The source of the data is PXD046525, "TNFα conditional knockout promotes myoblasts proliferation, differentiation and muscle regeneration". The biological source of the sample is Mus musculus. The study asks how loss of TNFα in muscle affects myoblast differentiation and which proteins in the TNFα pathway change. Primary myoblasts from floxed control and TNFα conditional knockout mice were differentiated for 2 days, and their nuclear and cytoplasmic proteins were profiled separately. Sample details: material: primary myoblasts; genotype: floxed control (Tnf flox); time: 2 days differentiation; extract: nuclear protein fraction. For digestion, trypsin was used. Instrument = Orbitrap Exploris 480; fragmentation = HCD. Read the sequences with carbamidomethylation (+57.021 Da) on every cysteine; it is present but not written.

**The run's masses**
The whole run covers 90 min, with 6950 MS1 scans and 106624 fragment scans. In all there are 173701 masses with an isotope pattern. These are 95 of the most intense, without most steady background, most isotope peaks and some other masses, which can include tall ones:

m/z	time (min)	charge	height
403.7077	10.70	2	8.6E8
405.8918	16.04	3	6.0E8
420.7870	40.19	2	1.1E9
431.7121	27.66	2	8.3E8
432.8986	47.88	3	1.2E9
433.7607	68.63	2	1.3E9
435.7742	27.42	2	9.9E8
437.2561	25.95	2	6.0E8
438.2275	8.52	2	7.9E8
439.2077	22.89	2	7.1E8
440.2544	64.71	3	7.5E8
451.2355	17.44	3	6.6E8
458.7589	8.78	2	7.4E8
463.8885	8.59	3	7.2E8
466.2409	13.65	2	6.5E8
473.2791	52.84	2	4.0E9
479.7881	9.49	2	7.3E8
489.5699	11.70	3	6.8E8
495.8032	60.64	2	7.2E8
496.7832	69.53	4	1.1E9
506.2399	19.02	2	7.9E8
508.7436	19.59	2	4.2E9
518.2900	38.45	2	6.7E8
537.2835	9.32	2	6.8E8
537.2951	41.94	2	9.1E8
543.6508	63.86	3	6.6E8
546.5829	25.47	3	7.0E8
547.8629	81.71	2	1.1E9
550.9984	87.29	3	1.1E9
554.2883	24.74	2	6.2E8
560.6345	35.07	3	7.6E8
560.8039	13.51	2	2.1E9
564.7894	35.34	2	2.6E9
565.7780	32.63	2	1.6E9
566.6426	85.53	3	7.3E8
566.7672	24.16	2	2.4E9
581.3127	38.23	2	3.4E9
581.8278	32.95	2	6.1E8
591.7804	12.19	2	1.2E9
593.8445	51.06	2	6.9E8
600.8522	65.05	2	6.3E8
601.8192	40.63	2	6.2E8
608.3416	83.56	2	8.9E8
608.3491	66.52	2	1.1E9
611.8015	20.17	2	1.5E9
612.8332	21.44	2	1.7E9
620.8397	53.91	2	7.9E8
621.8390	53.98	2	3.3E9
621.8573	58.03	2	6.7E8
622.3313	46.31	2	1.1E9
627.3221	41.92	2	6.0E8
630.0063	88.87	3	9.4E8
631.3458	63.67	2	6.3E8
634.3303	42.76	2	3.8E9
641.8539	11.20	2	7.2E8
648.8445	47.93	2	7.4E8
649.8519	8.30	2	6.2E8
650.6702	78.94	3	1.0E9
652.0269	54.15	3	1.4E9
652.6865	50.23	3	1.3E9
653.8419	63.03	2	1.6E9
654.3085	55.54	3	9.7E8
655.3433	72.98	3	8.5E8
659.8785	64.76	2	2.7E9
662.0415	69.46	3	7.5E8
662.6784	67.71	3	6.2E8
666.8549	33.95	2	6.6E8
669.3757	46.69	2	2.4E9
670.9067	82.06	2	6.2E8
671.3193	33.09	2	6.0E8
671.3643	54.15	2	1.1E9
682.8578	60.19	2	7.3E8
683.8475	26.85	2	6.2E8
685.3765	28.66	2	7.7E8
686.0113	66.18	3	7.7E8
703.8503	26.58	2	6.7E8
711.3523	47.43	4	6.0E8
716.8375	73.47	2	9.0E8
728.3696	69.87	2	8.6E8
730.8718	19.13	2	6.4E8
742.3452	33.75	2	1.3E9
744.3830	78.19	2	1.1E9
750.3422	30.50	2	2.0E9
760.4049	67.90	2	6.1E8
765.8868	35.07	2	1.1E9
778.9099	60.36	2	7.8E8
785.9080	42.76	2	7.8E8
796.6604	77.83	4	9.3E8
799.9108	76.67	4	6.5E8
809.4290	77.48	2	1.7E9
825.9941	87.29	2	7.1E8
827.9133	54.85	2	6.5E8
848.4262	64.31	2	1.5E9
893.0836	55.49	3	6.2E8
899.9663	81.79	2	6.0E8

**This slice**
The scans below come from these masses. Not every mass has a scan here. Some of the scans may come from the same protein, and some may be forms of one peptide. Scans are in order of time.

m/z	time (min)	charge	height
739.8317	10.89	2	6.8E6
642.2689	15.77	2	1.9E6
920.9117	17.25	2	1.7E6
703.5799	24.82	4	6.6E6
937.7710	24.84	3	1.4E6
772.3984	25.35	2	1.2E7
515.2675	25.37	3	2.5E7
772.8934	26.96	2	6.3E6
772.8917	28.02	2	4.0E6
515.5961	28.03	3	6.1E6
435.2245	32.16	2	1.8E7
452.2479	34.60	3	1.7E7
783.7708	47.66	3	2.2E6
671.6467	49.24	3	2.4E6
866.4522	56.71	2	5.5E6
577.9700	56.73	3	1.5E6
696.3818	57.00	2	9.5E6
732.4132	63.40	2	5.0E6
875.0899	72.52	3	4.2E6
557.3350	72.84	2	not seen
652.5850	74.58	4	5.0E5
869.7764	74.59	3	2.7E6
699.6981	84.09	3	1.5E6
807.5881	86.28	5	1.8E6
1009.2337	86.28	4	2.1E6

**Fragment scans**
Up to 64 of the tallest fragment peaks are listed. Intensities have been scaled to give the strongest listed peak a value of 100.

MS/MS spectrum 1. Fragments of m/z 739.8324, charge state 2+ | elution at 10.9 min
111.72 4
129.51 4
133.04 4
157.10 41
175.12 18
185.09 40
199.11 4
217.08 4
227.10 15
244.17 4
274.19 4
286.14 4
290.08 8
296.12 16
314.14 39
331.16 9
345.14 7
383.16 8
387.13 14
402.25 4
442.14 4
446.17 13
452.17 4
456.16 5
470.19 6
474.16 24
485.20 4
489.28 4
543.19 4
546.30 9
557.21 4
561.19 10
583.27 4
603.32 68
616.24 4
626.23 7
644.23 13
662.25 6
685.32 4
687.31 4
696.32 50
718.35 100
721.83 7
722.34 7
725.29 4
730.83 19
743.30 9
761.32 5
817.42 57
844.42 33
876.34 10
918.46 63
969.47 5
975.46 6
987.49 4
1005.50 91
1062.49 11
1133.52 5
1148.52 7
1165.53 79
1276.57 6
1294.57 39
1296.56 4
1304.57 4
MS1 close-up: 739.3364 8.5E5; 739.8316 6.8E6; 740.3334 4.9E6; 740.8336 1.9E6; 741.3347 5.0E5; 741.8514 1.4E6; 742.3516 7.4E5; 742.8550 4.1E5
Fragment matches: 175.12 = y1, 274.19 = y2, 402.25 = y3, 489.28 = y4, 546.30 = y5, 603.32 = y6, 718.35 = y7, 817.42 = y8, 918.46 = y9, 1005.50 = y10, 1165.53 = y11, 583.27 = y11^2, 1294.57 = y12, 696.32 = y13^2, 185.09 = b2, 314.14 = b3, 474.16 = b4, 561.19 = b5, 662.25 = b6, 761.32 = b7, 876.34 = b8, 987.49 = y10-H2O, 687.31 = y13-H2O^2, 296.12 = b3-H2O, 456.16 = b4-H2O, 543.19 = b5-H2O, 644.23 = b6-H2O, 743.30 = b7-H2O, 157.10 = a2, 286.14 = a3, 446.17 = a4, 730.83 = prec-H2O^2, 199.11 = PE-CO internal, 227.10 = PE internal, 290.08 = EC internal, 387.13 = PEC internal, 133.04 = immonium C(cam)
ID: SPECSTVDGGSQVR, secure
Protein: Protein phosphatase 1 regulatory subunit 12C (Ppp1r12c, Q3UMT1)

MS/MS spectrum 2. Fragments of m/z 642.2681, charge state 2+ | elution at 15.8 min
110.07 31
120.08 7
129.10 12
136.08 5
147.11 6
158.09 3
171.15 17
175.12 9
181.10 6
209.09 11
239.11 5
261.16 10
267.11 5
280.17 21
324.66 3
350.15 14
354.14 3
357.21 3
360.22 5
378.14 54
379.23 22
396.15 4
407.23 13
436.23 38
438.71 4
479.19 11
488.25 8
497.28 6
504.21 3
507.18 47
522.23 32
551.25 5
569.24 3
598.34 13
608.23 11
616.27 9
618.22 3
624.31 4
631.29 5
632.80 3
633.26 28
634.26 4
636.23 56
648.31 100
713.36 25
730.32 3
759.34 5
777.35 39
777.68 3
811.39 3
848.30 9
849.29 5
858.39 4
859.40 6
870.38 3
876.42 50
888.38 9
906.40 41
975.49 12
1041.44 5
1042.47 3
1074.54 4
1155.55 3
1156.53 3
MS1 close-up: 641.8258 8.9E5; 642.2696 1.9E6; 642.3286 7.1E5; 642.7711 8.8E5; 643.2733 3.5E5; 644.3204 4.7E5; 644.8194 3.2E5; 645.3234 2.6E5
Fragment matches: 175.12 = y1, 436.23 = y4, 551.25 = y5, 648.31 = y6, 324.66 = y6^2, 777.35 = y7, 906.40 = y8, 522.23 = y9^2, 378.14 = b3, 507.18 = b4, 636.23 = b5, 848.30 = b7, 158.09 = y1-NH3, 631.29 = y6-NH3, 759.34 = y7-H2O, 888.38 = y8-H2O, 618.22 = b5-H2O, 350.15 = a3, 479.19 = a4, 608.23 = a5, 633.26 = prec-H2O^2, 239.11 = EH-CO internal, 267.11 = EH internal, 396.15 = EHE internal, 110.07 = immonium H, 120.08 = immonium F
ID: (pyro)-QEHEEPDGGFR, secure
Protein: Protein phosphatase 1 regulatory subunit 12C (Ppp1r12c, Q3UMT1)

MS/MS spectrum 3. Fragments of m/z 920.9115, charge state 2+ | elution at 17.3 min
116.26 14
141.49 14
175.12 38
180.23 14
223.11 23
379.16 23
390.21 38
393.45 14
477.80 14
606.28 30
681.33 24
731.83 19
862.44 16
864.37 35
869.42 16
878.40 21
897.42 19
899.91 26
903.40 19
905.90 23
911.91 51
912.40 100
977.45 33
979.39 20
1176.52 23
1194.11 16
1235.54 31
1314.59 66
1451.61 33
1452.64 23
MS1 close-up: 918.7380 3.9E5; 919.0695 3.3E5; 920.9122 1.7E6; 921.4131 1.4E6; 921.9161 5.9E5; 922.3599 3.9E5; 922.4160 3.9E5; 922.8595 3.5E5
Fragment matches: 175.12 = y1, 390.21 = y3, 606.28 = y5, 864.37 = y7, 979.39 = y8, 731.83 = y12^2, 379.16 = b3, 862.44 = b7, 977.45 = b8, 1235.54 = b10, 1451.61 = b12, 1314.59 = y11-NH3, 223.11 = a2, 911.91 = prec-H2O^2, 912.40 = prec-NH3^2
ID: SYQMPVRDEESESQR, probable
Protein: Protein phosphatase 1 regulatory subunit 12C (Ppp1r12c, Q3UMT1)

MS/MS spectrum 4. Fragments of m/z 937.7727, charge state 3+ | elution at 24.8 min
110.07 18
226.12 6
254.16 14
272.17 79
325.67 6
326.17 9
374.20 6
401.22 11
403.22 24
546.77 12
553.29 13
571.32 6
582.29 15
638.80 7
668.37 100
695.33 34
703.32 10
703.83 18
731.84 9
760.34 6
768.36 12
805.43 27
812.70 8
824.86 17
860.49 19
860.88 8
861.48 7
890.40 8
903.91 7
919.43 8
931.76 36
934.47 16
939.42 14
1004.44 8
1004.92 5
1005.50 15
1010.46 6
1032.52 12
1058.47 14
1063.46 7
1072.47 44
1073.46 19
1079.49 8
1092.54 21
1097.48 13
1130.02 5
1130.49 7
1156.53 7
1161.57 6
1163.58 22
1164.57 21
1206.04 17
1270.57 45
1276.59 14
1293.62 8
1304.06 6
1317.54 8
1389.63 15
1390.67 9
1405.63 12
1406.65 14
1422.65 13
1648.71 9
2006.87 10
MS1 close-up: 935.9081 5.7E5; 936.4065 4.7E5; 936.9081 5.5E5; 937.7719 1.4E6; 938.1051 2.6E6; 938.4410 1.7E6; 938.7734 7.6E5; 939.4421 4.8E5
Fragment matches: 272.17 = y2, 401.22 = y3, 571.32 = y5, 668.37 = y6, 805.43 = y7, 403.22 = y7^2, 934.47 = y8, 1005.50 = y9, 1092.54 = y10, 546.77 = y10^2, 1163.58 = y11, 582.29 = y11^2, 1406.65 = y14, 703.83 = y14^2, 768.36 = y15^2, 890.40 = y17^2, 1130.02 = y22^2, 254.16 = b2, 553.29 = b7, 325.67 = b8^2, 374.20 = b9^2, 860.49 = b10, 1032.52 = b12, 1161.57 = b13, 1276.59 = b14, 638.80 = b14^2, 1405.63 = b15, 703.32 = b15^2, 731.84 = b16^2, 760.34 = b17^2, 1648.71 = b18, 824.86 = b18^2, 903.91 = b20^2, 939.42 = b21^2, 2006.87 = b22, 1072.47 = b23^2, 1156.53 = b25^2, 1206.04 = b26^2, 1270.57 = b27^2, 326.17 = y6-NH3^2, 1389.63 = y14-NH3, 695.33 = y14-NH3^2, 1063.46 = b23-H2O^2, 931.76 = prec-H2O^3, 110.07 = immonium H
ID: RPGGAGGPPIGDEDEGGEASAEHPAVEPR, secure
Protein: Protein phosphatase 1 regulatory subunit 12C (Ppp1r12c, Q3UMT1)

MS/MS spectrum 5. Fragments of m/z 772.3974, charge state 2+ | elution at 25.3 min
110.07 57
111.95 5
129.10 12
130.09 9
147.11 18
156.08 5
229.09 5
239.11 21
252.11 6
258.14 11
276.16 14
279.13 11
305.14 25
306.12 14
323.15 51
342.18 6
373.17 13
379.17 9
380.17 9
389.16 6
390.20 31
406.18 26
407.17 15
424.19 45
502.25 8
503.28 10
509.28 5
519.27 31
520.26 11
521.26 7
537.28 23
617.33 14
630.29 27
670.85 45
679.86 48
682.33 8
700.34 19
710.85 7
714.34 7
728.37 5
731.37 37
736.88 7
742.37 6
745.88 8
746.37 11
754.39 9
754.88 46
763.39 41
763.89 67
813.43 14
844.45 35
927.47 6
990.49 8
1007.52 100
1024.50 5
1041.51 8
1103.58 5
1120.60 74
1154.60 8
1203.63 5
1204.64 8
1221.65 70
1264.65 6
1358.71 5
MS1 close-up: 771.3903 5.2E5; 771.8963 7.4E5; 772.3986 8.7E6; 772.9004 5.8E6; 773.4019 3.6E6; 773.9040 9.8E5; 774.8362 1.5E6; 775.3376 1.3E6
Fragment matches: 147.11 = y1, 276.16 = y2, 390.20 = y3, 503.28 = y4, 617.33 = y5, 731.37 = y6, 844.45 = y7, 1007.52 = y8, 1120.60 = y9, 1221.65 = y10, 1358.71 = y11, 679.86 = y11^2, 736.88 = y12^2, 323.15 = b3, 424.19 = b4, 537.28 = b5, 700.34 = b6, 813.43 = b7, 927.47 = b8, 1041.51 = b9, 521.26 = b9^2, 1154.60 = b10, 129.10 = y1-H2O, 130.09 = y1-NH3, 258.14 = y2-H2O, 373.17 = y3-NH3, 714.34 = y6-NH3, 990.49 = y8-NH3, 1103.58 = y9-NH3, 1203.63 = y10-H2O, 670.85 = y11-H2O^2, 728.37 = y12-NH3^2, 305.14 = b3-H2O, 306.12 = b3-NH3, 406.18 = b4-H2O, 407.17 = b4-NH3, 519.27 = b5-H2O, 682.33 = b6-H2O, 509.28 = a5, 763.39 = prec-H2O^2, 763.89 = prec-NH3^2, 229.09 = NN internal, 239.11 = HT internal, 252.11 = NH internal, 342.18 = INN internal, 110.07 = immonium H
ID: ANHTIYINNLNEK, secure
Protein: U1 small nuclear ribonucleoprotein A (Snrpa, Q62189)

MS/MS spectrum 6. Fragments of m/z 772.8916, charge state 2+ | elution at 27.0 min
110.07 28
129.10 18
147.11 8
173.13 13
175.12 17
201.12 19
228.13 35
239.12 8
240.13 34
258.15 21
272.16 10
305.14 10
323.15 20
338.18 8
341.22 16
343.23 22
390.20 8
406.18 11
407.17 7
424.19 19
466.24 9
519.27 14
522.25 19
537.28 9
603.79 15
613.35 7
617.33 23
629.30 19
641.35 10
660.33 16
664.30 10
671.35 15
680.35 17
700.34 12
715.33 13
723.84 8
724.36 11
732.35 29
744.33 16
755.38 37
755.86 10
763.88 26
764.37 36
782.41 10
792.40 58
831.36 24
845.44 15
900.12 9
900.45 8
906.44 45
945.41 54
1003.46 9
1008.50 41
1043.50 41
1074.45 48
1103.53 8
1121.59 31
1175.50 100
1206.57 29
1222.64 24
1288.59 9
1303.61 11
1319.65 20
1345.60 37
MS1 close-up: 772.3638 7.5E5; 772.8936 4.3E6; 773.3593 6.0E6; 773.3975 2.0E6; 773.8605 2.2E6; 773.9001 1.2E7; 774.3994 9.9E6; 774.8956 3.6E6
Relative to scan 5, this peptide measures about 0.99 Da heavier. Shared peaks include scan 5's b3, b4, b5, b6, y1, y3 and y5. Shifted by that mass: that scan's y6 to 732.35, y7 to 845.44, y8 to 1008.50, y9 to 1121.59, y10 to 1222.64.
Fragment matches: 147.11 = y1, 390.20 = y3, 617.33 = y5, 732.35 = y6, 845.44 = y7, 1008.50 = y8, 1121.59 = y9, 1222.64 = y10, 680.35 = y11^2, 323.15 = b3, 424.19 = b4, 537.28 = b5, 700.34 = b6, 129.10 = y1-H2O, 258.15 = y2-H2O, 715.33 = y6-NH3, 671.35 = y11-H2O^2, 305.14 = b3-H2O, 406.18 = b4-H2O, 407.17 = b4-NH3, 519.27 = b5-H2O, 763.88 = prec-H2O^2, 764.37 = prec-NH3^2, 466.24 = NHTI internal, 110.07 = immonium H
ID: ANHTIYIN(deam)NLNEK, probable
Protein: U1 small nuclear ribonucleoprotein A (Snrpa, Q62189)

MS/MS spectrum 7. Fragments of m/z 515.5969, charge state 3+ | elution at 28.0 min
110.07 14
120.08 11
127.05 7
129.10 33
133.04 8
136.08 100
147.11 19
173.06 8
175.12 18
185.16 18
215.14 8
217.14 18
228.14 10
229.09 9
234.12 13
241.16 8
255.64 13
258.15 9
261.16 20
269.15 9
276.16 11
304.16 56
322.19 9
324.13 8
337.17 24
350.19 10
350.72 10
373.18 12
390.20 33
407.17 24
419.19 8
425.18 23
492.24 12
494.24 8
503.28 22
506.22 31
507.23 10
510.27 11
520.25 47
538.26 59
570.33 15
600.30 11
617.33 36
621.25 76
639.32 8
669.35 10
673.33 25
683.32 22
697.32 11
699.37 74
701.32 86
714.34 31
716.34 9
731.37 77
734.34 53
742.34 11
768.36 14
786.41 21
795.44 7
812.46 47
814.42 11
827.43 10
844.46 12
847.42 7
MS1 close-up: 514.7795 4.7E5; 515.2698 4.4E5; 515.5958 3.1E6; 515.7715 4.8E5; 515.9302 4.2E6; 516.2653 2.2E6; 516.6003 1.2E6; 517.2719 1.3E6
Same neutral mass as scan 6, at another charge. A modification may sit on another residue here, which would move the fragments between the two sites. The peaks in common include that scan's y1, y3 and y5.
Fragment matches: 147.11 = y1, 276.16 = y2, 390.20 = y3, 503.28 = y4, 617.33 = y5, 731.37 = y6, 844.46 = y7, 324.13 = b3, 425.18 = b4, 538.26 = b5, 701.32 = b6, 814.42 = b7, 129.10 = y1-H2O, 258.15 = y2-H2O, 373.18 = y3-NH3, 600.30 = y5-NH3, 714.34 = y6-NH3, 827.43 = y7-NH3, 407.17 = b4-H2O, 520.25 = b5-H2O, 683.32 = b6-H2O, 510.27 = a5, 673.33 = a6, 215.14 = TI internal, 228.14 = IN internal, 229.09 = NN internal, 110.07 = immonium H, 136.08 = immonium Y
ID: AN(deam)HTIYINNLNEK, probable
Protein: U1 small nuclear ribonucleoprotein A (Snrpa, Q62189)

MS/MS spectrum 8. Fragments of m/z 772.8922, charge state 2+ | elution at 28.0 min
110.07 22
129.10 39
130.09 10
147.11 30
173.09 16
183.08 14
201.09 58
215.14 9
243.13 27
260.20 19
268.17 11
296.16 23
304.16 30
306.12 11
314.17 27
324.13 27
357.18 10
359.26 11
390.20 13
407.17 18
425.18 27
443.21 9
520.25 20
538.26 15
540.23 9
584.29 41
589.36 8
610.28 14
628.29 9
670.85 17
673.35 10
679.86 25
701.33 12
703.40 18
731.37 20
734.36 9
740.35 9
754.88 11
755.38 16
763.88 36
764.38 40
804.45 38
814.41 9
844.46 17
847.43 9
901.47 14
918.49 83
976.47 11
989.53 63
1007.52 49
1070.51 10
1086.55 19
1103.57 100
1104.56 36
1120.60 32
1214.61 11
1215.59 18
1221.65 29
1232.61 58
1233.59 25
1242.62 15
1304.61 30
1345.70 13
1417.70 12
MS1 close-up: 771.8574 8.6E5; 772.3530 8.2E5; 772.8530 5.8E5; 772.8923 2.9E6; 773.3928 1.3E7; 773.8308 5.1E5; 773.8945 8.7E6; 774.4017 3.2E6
The same neutral mass as scan 7, at another charge and at about the same time. Recurring here: that scan's b4, b5, b6, b7, y1, y3, y6 and y7.
Fragment matches: 147.11 = y1, 390.20 = y3, 731.37 = y6, 844.46 = y7, 1007.52 = y8, 1120.60 = y9, 1221.65 = y10, 679.86 = y11^2, 324.13 = b3, 425.18 = b4, 538.26 = b5, 701.33 = b6, 814.41 = b7, 129.10 = y1-H2O, 130.09 = y1-NH3, 1103.57 = y9-NH3, 670.85 = y11-H2O^2, 306.12 = b3-H2O, 407.17 = b4-H2O, 520.25 = b5-H2O, 763.88 = prec-H2O^2, 357.18 = LNE internal, 110.07 = immonium H, 764.38 = prec-H2O^2 M+1
ID: AN(deam)HTIYINNLNEK, secure
Protein: U1 small nuclear ribonucleoprotein A (Snrpa, Q62189)

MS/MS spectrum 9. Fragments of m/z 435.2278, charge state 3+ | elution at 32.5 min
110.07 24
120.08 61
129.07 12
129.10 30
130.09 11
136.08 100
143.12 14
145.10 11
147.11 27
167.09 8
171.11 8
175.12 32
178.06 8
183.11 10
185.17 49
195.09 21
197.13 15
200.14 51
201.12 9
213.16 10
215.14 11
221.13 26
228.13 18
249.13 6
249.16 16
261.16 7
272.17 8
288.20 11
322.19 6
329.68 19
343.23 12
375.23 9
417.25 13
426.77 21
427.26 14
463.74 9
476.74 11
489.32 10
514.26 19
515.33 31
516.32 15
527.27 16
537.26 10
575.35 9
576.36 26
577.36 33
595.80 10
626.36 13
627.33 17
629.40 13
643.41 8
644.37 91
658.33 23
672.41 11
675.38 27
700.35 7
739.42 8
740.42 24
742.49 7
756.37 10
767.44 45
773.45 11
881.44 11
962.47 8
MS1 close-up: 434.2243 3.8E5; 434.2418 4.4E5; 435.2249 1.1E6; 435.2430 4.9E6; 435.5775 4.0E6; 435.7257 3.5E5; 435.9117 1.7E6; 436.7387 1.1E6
Fragment matches: 175.12 = y1, 375.23 = y3, 756.37 = y6, 463.74 = y8^2, 514.26 = y9^2, 595.80 = y10^2, 249.16 = a2, 110.07 = immonium H, 136.08 = immonium Y
ID: LYTGLEHDLSR, secure
Protein: Proteasome activator complex subunit 4 (Psme4, Q5SSW2)

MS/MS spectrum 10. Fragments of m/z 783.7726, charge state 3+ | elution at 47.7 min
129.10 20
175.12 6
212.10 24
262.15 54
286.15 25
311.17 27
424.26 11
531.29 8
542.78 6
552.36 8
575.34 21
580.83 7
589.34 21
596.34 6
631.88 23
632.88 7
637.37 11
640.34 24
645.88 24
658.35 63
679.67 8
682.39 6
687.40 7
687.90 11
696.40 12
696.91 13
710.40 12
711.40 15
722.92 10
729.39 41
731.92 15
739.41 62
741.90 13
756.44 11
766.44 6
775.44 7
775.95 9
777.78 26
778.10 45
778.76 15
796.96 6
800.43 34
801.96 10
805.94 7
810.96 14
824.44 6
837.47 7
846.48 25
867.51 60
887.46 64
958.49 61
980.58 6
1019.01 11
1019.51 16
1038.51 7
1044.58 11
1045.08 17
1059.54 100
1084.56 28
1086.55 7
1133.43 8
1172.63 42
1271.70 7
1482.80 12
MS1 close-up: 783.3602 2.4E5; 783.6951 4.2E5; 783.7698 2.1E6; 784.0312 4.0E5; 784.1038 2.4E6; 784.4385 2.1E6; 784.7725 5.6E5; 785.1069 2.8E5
Fragment matches: 175.12 = y1, 262.15 = y2, 658.35 = y6, 729.39 = y7, 800.43 = y8, 887.46 = y9, 958.49 = y10, 1059.54 = y11, 1172.63 = y12, 1271.70 = y13, 1482.80 = y15, 741.90 = y15^2, 805.94 = y16^2, 286.15 = b2, 640.34 = b6, 739.41 = b7, 867.51 = b8, 589.34 = b11^2, 645.88 = b12^2, 696.40 = b13^2, 731.92 = b14^2, 775.44 = b15^2, 810.96 = b16^2, 846.48 = b17^2, 1044.58 = b21^2, 212.10 = b4-NH3^2, 531.29 = b10-NH3^2, 580.83 = b11-NH3^2, 637.37 = b12-NH3^2, 687.40 = b13-H2O^2, 687.90 = b13-NH3^2, 722.92 = b14-H2O^2, 766.44 = b15-H2O^2, 801.96 = b16-H2O^2, 837.47 = b17-H2O^2, 778.10 = prec-NH3^3, 311.17 = PNV internal, 424.26 = PNVL internal, 596.34 = PNVLTA internal, 696.91 = b13^2 M+1, 775.95 = b15^2 M+1, 1045.08 = b21^2 M+1
ID: REPGSIVKPNVLTASAAPLADSR, secure
Protein: Protein phosphatase 1 regulatory subunit 12C (Ppp1r12c, Q3UMT1)

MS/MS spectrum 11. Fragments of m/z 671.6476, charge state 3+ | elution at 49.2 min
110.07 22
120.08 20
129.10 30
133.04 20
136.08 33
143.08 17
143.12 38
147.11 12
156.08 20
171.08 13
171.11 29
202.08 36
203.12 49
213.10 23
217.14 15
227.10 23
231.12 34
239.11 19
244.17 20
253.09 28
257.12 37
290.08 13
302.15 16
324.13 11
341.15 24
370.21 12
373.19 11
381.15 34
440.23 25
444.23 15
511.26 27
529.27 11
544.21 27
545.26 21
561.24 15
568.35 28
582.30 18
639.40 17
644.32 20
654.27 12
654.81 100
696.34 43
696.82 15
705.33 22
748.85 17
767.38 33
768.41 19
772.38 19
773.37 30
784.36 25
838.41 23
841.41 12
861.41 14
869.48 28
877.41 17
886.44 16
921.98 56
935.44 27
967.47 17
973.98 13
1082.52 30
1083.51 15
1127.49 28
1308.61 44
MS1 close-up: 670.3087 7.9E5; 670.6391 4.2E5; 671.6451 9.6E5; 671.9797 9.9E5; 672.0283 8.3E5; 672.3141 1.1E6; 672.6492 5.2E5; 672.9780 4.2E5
Fragment matches: no ion series assigned
ID: no peptide assigned

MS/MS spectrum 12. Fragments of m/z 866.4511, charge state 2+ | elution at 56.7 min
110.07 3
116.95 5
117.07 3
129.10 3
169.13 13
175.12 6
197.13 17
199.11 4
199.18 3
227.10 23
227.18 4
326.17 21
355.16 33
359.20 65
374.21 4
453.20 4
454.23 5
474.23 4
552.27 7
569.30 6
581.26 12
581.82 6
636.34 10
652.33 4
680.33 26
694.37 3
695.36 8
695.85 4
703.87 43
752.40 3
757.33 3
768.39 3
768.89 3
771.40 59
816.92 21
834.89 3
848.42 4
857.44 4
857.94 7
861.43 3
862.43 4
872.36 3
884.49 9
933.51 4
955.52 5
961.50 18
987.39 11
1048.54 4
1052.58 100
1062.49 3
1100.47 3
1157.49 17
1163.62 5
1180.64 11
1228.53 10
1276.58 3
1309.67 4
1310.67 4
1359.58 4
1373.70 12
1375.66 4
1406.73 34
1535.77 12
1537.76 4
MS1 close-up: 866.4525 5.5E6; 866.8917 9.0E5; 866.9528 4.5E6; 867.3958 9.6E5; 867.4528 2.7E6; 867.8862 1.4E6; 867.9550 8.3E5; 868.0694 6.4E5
Fragment matches: 175.12 = y1, 359.20 = y3, 474.23 = y4, 771.40 = y7, 884.49 = y8, 955.52 = y9, 1052.58 = y10, 1180.64 = y11, 1309.67 = y12, 1406.73 = y13, 703.87 = y13^2, 1535.77 = y14, 768.39 = y14^2, 816.92 = y15^2, 197.13 = b2, 326.17 = b3, 552.27 = b5, 680.33 = b6, 848.42 = b8, 961.50 = b9, 1373.70 = b13, 1163.62 = y11-NH3, 581.82 = y11-H2O^2, 695.36 = y13-NH3^2, 169.13 = a2, 652.33 = a6, 933.51 = a9, 857.44 = prec-H2O^2, 857.94 = prec-NH3^2, 199.11 = PE-CO internal, 227.10 = PE internal, 355.16 = PEQ internal, 453.20 = PEPE internal, 581.26 = PEPEQ internal, 636.34 = PEQPAL internal, 1310.67 = y12 M+1
ID: VPEPEQPALPSLDPSR, secure
Protein: Protein phosphatase 1 regulatory subunit 12C (Ppp1r12c, Q3UMT1)

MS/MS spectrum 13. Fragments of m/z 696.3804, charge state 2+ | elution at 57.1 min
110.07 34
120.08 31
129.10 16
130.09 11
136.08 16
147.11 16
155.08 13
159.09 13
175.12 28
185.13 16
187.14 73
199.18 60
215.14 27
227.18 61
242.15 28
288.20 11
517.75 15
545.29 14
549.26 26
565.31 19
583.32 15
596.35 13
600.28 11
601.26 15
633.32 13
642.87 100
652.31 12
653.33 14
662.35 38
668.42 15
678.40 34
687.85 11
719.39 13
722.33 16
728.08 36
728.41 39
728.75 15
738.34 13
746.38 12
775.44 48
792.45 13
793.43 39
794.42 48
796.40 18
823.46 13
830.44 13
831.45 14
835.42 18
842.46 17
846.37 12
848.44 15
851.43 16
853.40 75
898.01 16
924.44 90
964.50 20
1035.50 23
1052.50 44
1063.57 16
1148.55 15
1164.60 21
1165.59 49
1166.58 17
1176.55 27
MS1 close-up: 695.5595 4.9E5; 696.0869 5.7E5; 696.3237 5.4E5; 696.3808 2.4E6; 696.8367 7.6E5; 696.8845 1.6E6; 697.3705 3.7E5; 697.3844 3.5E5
Fragment matches: 175.12 = y1, 288.20 = y2, 633.32 = y5, 796.40 = y6, 853.40 = y7, 924.44 = y8, 1052.50 = y9, 1165.59 = y10, 227.18 = b2, 517.75 = y9-H2O^2, 1148.55 = y10-NH3, 199.18 = a2, 136.08 = immonium Y
ID: LLLQAGYDTELR, secure
Protein: Protein phosphatase 1 regulatory subunit 12C (Ppp1r12c, Q3UMT1)

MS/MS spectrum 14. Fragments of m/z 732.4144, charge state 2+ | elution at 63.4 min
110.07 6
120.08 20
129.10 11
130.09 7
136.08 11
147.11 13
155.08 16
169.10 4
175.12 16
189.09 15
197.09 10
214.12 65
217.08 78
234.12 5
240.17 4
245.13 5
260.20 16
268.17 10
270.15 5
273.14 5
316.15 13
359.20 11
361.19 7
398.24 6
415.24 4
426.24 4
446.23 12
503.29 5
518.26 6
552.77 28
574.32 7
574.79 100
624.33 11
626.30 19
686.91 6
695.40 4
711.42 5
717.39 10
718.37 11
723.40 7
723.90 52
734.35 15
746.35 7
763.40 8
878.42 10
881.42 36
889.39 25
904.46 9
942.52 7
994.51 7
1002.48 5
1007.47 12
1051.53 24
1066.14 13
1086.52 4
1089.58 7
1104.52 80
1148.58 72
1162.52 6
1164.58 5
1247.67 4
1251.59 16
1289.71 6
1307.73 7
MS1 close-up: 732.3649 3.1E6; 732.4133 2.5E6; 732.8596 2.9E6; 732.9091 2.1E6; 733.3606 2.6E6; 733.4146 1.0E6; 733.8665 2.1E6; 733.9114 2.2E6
Fragment matches: 175.12 = y1, 1307.73 = y11, 942.52 = b8, 1089.58 = b9, 1289.71 = b11, 245.13 = y2-NH3, 723.40 = prec-H2O^2, 723.90 = prec-NH3^2, 120.08 = immonium F
ID: RLCLQSIAFISR, probable
Protein: Transmembrane protein 33 (Tmem33, Q9CR67)
Apparently also in the isolation window: SEVPGIFCAGADLK, charge 2, m/z 732.36; its peaks: 147.11 = y1, 217.08 = b2, 260.20 = y2, 316.15 = b3, 503.29 = y5, 574.32 = y6, 734.35 = y7, 881.42 = y8, 994.51 = y9, 1051.53 = y10, 1148.58 = y11

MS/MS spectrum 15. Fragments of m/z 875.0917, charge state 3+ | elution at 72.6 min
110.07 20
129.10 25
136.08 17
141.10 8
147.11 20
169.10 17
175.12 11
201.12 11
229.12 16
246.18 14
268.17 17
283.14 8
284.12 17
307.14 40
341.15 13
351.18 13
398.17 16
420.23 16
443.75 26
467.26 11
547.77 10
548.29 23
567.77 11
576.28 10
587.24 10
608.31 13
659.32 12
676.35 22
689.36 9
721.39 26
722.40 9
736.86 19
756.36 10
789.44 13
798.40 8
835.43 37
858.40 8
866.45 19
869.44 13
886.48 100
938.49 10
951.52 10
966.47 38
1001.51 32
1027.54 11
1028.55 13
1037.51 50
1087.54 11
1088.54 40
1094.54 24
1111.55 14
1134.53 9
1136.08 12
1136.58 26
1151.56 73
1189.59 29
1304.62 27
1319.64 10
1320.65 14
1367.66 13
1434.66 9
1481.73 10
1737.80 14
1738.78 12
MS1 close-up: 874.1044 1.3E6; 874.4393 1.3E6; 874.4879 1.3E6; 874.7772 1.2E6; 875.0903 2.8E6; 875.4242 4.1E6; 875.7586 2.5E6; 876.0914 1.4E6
Fragment matches: 147.11 = y1, 307.14 = y2, 420.23 = y3, 548.29 = y4, 676.35 = y5, 789.44 = y6, 886.48 = y7, 443.75 = y7^2, 1001.51 = y8, 1088.54 = y9, 1189.59 = y10, 1304.62 = y11, 736.86 = y13^2, 229.12 = b2, 608.31 = b5, 721.39 = b6, 835.43 = b7, 966.47 = b8, 1037.51 = b9, 1094.54 = b10, 547.77 = b10^2, 1151.56 = b11, 576.28 = b11^2, 1319.64 = b13, 1434.66 = b14, 1737.80 = b17, 129.10 = y1-H2O, 659.32 = y5-NH3, 869.44 = y7-NH3, 756.36 = y14-H2O^2, 1134.53 = b11-NH3, 567.77 = b11-NH3^2, 201.12 = a2, 141.10 = PA-CO internal, 169.10 = PA internal, 283.14 = AGGP internal, 284.12 = PAD internal, 341.15 = GPAD internal, 587.24 = PADTSD internal, 110.07 = immonium H, 1320.65 = b13 M+1
ID: DIIEHLNMAGGPADTSDPLQQICK, secure
Protein: Nuclear pore glycoprotein p62 (Nup62, Q63850)

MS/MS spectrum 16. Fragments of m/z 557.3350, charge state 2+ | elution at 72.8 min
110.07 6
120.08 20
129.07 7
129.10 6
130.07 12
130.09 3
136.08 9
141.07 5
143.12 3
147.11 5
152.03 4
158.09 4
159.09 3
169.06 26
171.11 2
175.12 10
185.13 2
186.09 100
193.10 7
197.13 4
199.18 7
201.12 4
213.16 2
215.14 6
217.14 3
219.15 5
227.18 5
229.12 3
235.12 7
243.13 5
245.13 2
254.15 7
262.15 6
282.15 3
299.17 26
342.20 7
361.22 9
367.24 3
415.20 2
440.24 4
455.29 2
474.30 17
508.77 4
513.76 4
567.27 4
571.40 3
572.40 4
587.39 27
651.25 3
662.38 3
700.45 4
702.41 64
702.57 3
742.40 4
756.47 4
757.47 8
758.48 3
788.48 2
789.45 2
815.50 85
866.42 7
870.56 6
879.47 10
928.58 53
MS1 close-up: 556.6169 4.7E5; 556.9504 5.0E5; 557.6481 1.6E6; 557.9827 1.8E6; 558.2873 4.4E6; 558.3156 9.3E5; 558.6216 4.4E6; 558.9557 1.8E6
Fragment matches: 175.12 = y1, 262.15 = y2, 361.22 = y3, 474.30 = y4, 587.39 = y5, 702.41 = y6, 815.50 = y7, 928.58 = y8, 186.09 = b2, 299.17 = b3, 245.13 = y2-NH3, 169.06 = b2-NH3, 282.15 = b3-NH3, 158.09 = a2, 199.18 = IL-CO internal, 201.12 = LD-CO internal, 213.16 = LV internal, 227.18 = IL internal, 229.12 = LD internal, 342.20 = ILD internal, 455.29 = ILDI internal
ID: GQILDILVSR, secure
Protein: U1 small nuclear ribonucleoprotein A (Snrpa, Q62189)

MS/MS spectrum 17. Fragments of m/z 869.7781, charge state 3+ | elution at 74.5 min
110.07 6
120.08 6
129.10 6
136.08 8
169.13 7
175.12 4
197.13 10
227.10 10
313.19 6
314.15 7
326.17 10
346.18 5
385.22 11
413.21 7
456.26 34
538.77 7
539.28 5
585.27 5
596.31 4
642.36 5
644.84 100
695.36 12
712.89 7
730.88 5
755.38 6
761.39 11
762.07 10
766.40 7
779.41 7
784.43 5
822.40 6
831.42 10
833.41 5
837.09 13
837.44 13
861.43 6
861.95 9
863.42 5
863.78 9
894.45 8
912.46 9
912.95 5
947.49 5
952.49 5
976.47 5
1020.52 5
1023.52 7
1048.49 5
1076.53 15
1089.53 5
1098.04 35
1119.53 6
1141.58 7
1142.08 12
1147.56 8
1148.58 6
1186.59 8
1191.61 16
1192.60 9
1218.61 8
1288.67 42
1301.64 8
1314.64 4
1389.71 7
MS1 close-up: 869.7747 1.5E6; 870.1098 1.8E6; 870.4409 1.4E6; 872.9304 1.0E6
Fragment matches: 175.12 = y1, 456.26 = y4, 642.36 = y6, 779.41 = y7, 894.45 = y8, 1191.61 = y11, 596.31 = y11^2, 1288.67 = y12, 644.84 = y12^2, 1389.71 = y13, 695.36 = y13^2, 730.88 = y14^2, 766.40 = y15^2, 912.46 = y17^2, 1141.58 = y21^2, 761.39 = y21^3, 197.13 = b2, 326.17 = b3, 784.43 = b7, 947.49 = b8, 1076.53 = b9, 1218.61 = b11, 539.28 = y10-NH3^2, 822.40 = y16-NH3^2, 1301.64 = b12-H2O, 169.13 = a2, 227.10 = PE internal, 346.18 = PFT internal, 110.07 = immonium H, 120.08 = immonium F, 136.08 = immonium Y, 1142.08 = y21^2 M+1
ID: VPEPFTLYEAATPPSLDHSVPPSR, secure
Protein: Protein phosphatase 1 regulatory subunit 12C (Ppp1r12c, Q3UMT1)

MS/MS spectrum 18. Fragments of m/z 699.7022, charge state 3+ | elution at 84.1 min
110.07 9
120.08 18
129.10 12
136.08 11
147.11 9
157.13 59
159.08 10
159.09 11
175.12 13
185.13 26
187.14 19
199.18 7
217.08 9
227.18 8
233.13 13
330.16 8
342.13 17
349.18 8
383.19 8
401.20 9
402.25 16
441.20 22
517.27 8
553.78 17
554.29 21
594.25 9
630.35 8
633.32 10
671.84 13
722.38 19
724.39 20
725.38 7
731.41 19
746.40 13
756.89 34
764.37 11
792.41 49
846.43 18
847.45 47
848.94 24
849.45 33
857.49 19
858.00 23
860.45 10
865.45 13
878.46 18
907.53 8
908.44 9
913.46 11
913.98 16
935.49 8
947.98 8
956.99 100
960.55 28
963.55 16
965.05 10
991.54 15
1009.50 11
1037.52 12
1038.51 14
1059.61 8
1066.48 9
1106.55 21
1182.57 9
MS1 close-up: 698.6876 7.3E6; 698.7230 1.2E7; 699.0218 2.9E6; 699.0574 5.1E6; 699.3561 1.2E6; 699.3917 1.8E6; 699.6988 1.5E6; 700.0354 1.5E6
Fragment matches: no ion series assigned
ID: unidentified

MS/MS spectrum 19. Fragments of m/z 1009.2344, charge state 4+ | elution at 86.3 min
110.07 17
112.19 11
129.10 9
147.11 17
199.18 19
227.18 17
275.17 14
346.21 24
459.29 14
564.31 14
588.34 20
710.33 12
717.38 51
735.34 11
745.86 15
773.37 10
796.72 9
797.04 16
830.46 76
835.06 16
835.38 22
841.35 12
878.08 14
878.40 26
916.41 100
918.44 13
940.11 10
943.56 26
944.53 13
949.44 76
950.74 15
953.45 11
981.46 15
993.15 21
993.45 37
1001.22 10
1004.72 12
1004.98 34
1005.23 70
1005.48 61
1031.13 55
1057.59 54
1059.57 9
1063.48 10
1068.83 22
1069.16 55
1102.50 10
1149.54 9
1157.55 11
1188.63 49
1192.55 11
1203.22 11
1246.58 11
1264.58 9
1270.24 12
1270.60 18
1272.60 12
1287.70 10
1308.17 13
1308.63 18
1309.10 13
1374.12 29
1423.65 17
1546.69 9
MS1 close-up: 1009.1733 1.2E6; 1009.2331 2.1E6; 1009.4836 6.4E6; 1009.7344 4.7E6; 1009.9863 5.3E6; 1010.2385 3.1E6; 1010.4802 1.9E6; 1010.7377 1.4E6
Fragment matches: 147.11 = y1, 275.17 = y2, 346.21 = y3, 459.29 = y4, 588.34 = y5, 717.38 = y6, 830.46 = y7, 1057.59 = y9, 1188.63 = y10, 1287.70 = y11, 1272.60 = y22^2, 1157.55 = y32^3, 1203.22 = y33^3, 227.18 = b2, 564.31 = b5, 981.46 = b10, 710.33 = b14^2, 745.86 = b15^2, 1102.50 = b21^2, 735.34 = b21^3, 796.72 = b23^3, 835.06 = b24^3, 878.08 = b25^3, 1374.12 = b26^2, 916.41 = b26^3, 1423.65 = b27^2, 949.44 = b27^3, 1031.13 = b29^3, 1068.83 = b30^3, 1149.54 = b32^3, 1192.55 = b33^3, 129.10 = y1-H2O, 199.18 = a2, 953.45 = a10, 1004.72 = prec-H2O^4, 1004.98 = prec-NH3^4, 110.07 = immonium H, 797.04 = b23^3 M+1, 878.40 = b25^3 M+1, 1005.23 = prec-NH3^4 M+1, 1005.48 = prec-NH3^4 M+2, 1069.16 = b30^3 M+1
ID: LLAEHGGGMDSLTHAGQRPCDLADEDVMNLLEELAQK, secure
Protein: Protein phosphatase 1 regulatory subunit 12C (Ppp1r12c, Q3UMT1)

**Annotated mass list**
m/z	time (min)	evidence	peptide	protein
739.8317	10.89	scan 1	SPECSTVDGGSQVR	Ppp1r12c
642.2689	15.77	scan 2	(pyro)-QEHEEPDGGFR	Ppp1r12c
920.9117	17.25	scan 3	SYQMPVRDEESESQR	Ppp1r12c
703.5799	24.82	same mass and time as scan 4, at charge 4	RPGGAGGPPIGDEDEGGEASAEHPAVEPR	Ppp1r12c
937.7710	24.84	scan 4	RPGGAGGPPIGDEDEGGEASAEHPAVEPR	Ppp1r12c
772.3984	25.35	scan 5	ANHTIYINNLNEK	Snrpa
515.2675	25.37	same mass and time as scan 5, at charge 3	ANHTIYINNLNEK	Snrpa
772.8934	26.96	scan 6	ANHTIYIN(deam)NLNEK	Snrpa
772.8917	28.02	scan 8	AN(deam)HTIYINNLNEK	Snrpa
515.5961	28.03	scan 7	AN(deam)HTIYINNLNEK	Snrpa
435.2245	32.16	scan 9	LYTGLEHDLSR	Psme4
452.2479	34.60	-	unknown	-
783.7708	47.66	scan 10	REPGSIVKPNVLTASAAPLADSR	Ppp1r12c
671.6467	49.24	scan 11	unknown	-
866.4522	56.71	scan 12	VPEPEQPALPSLDPSR	Ppp1r12c
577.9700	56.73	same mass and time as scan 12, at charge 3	VPEPEQPALPSLDPSR	Ppp1r12c
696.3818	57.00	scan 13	LLLQAGYDTELR	Ppp1r12c
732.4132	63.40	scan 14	RLCLQSIAFISR	Tmem33
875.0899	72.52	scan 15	DIIEHLNMAGGPADTSDPLQQICK	Nup62
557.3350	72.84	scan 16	GQILDILVSR	Snrpa
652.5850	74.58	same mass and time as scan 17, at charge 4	VPEPFTLYEAATPPSLDHSVPPSR	Ppp1r12c
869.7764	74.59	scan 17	VPEPFTLYEAATPPSLDHSVPPSR	Ppp1r12c
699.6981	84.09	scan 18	unknown	-
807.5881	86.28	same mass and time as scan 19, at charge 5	LLAEHGGGMDSLTHAGQRPCDLADEDVMNLLEELAQK	Ppp1r12c
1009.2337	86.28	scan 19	LLAEHGGGMDSLTHAGQRPCDLADEDVMNLLEELAQK	Ppp1r12c

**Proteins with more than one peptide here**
- Scans 1, 2, 3, 4, 10, 12, 13, 17 and 19: 9 peptides of Protein phosphatase 1 regulatory subunit 12C (Ppp1r12c, Q3UMT1). These scans cover residues 249-260, 282-318, 368-396, 481-527, 532-546, 578-593, 647-660 and 674-684 of its 782 residues.
- Scans 5, 6, 7, 8 and 16: 2 peptides of U1 small nuclear ribonucleoprotein A (Snrpa, Q62189). These scans cover residues 14-26 and 44-53 of its 287 residues.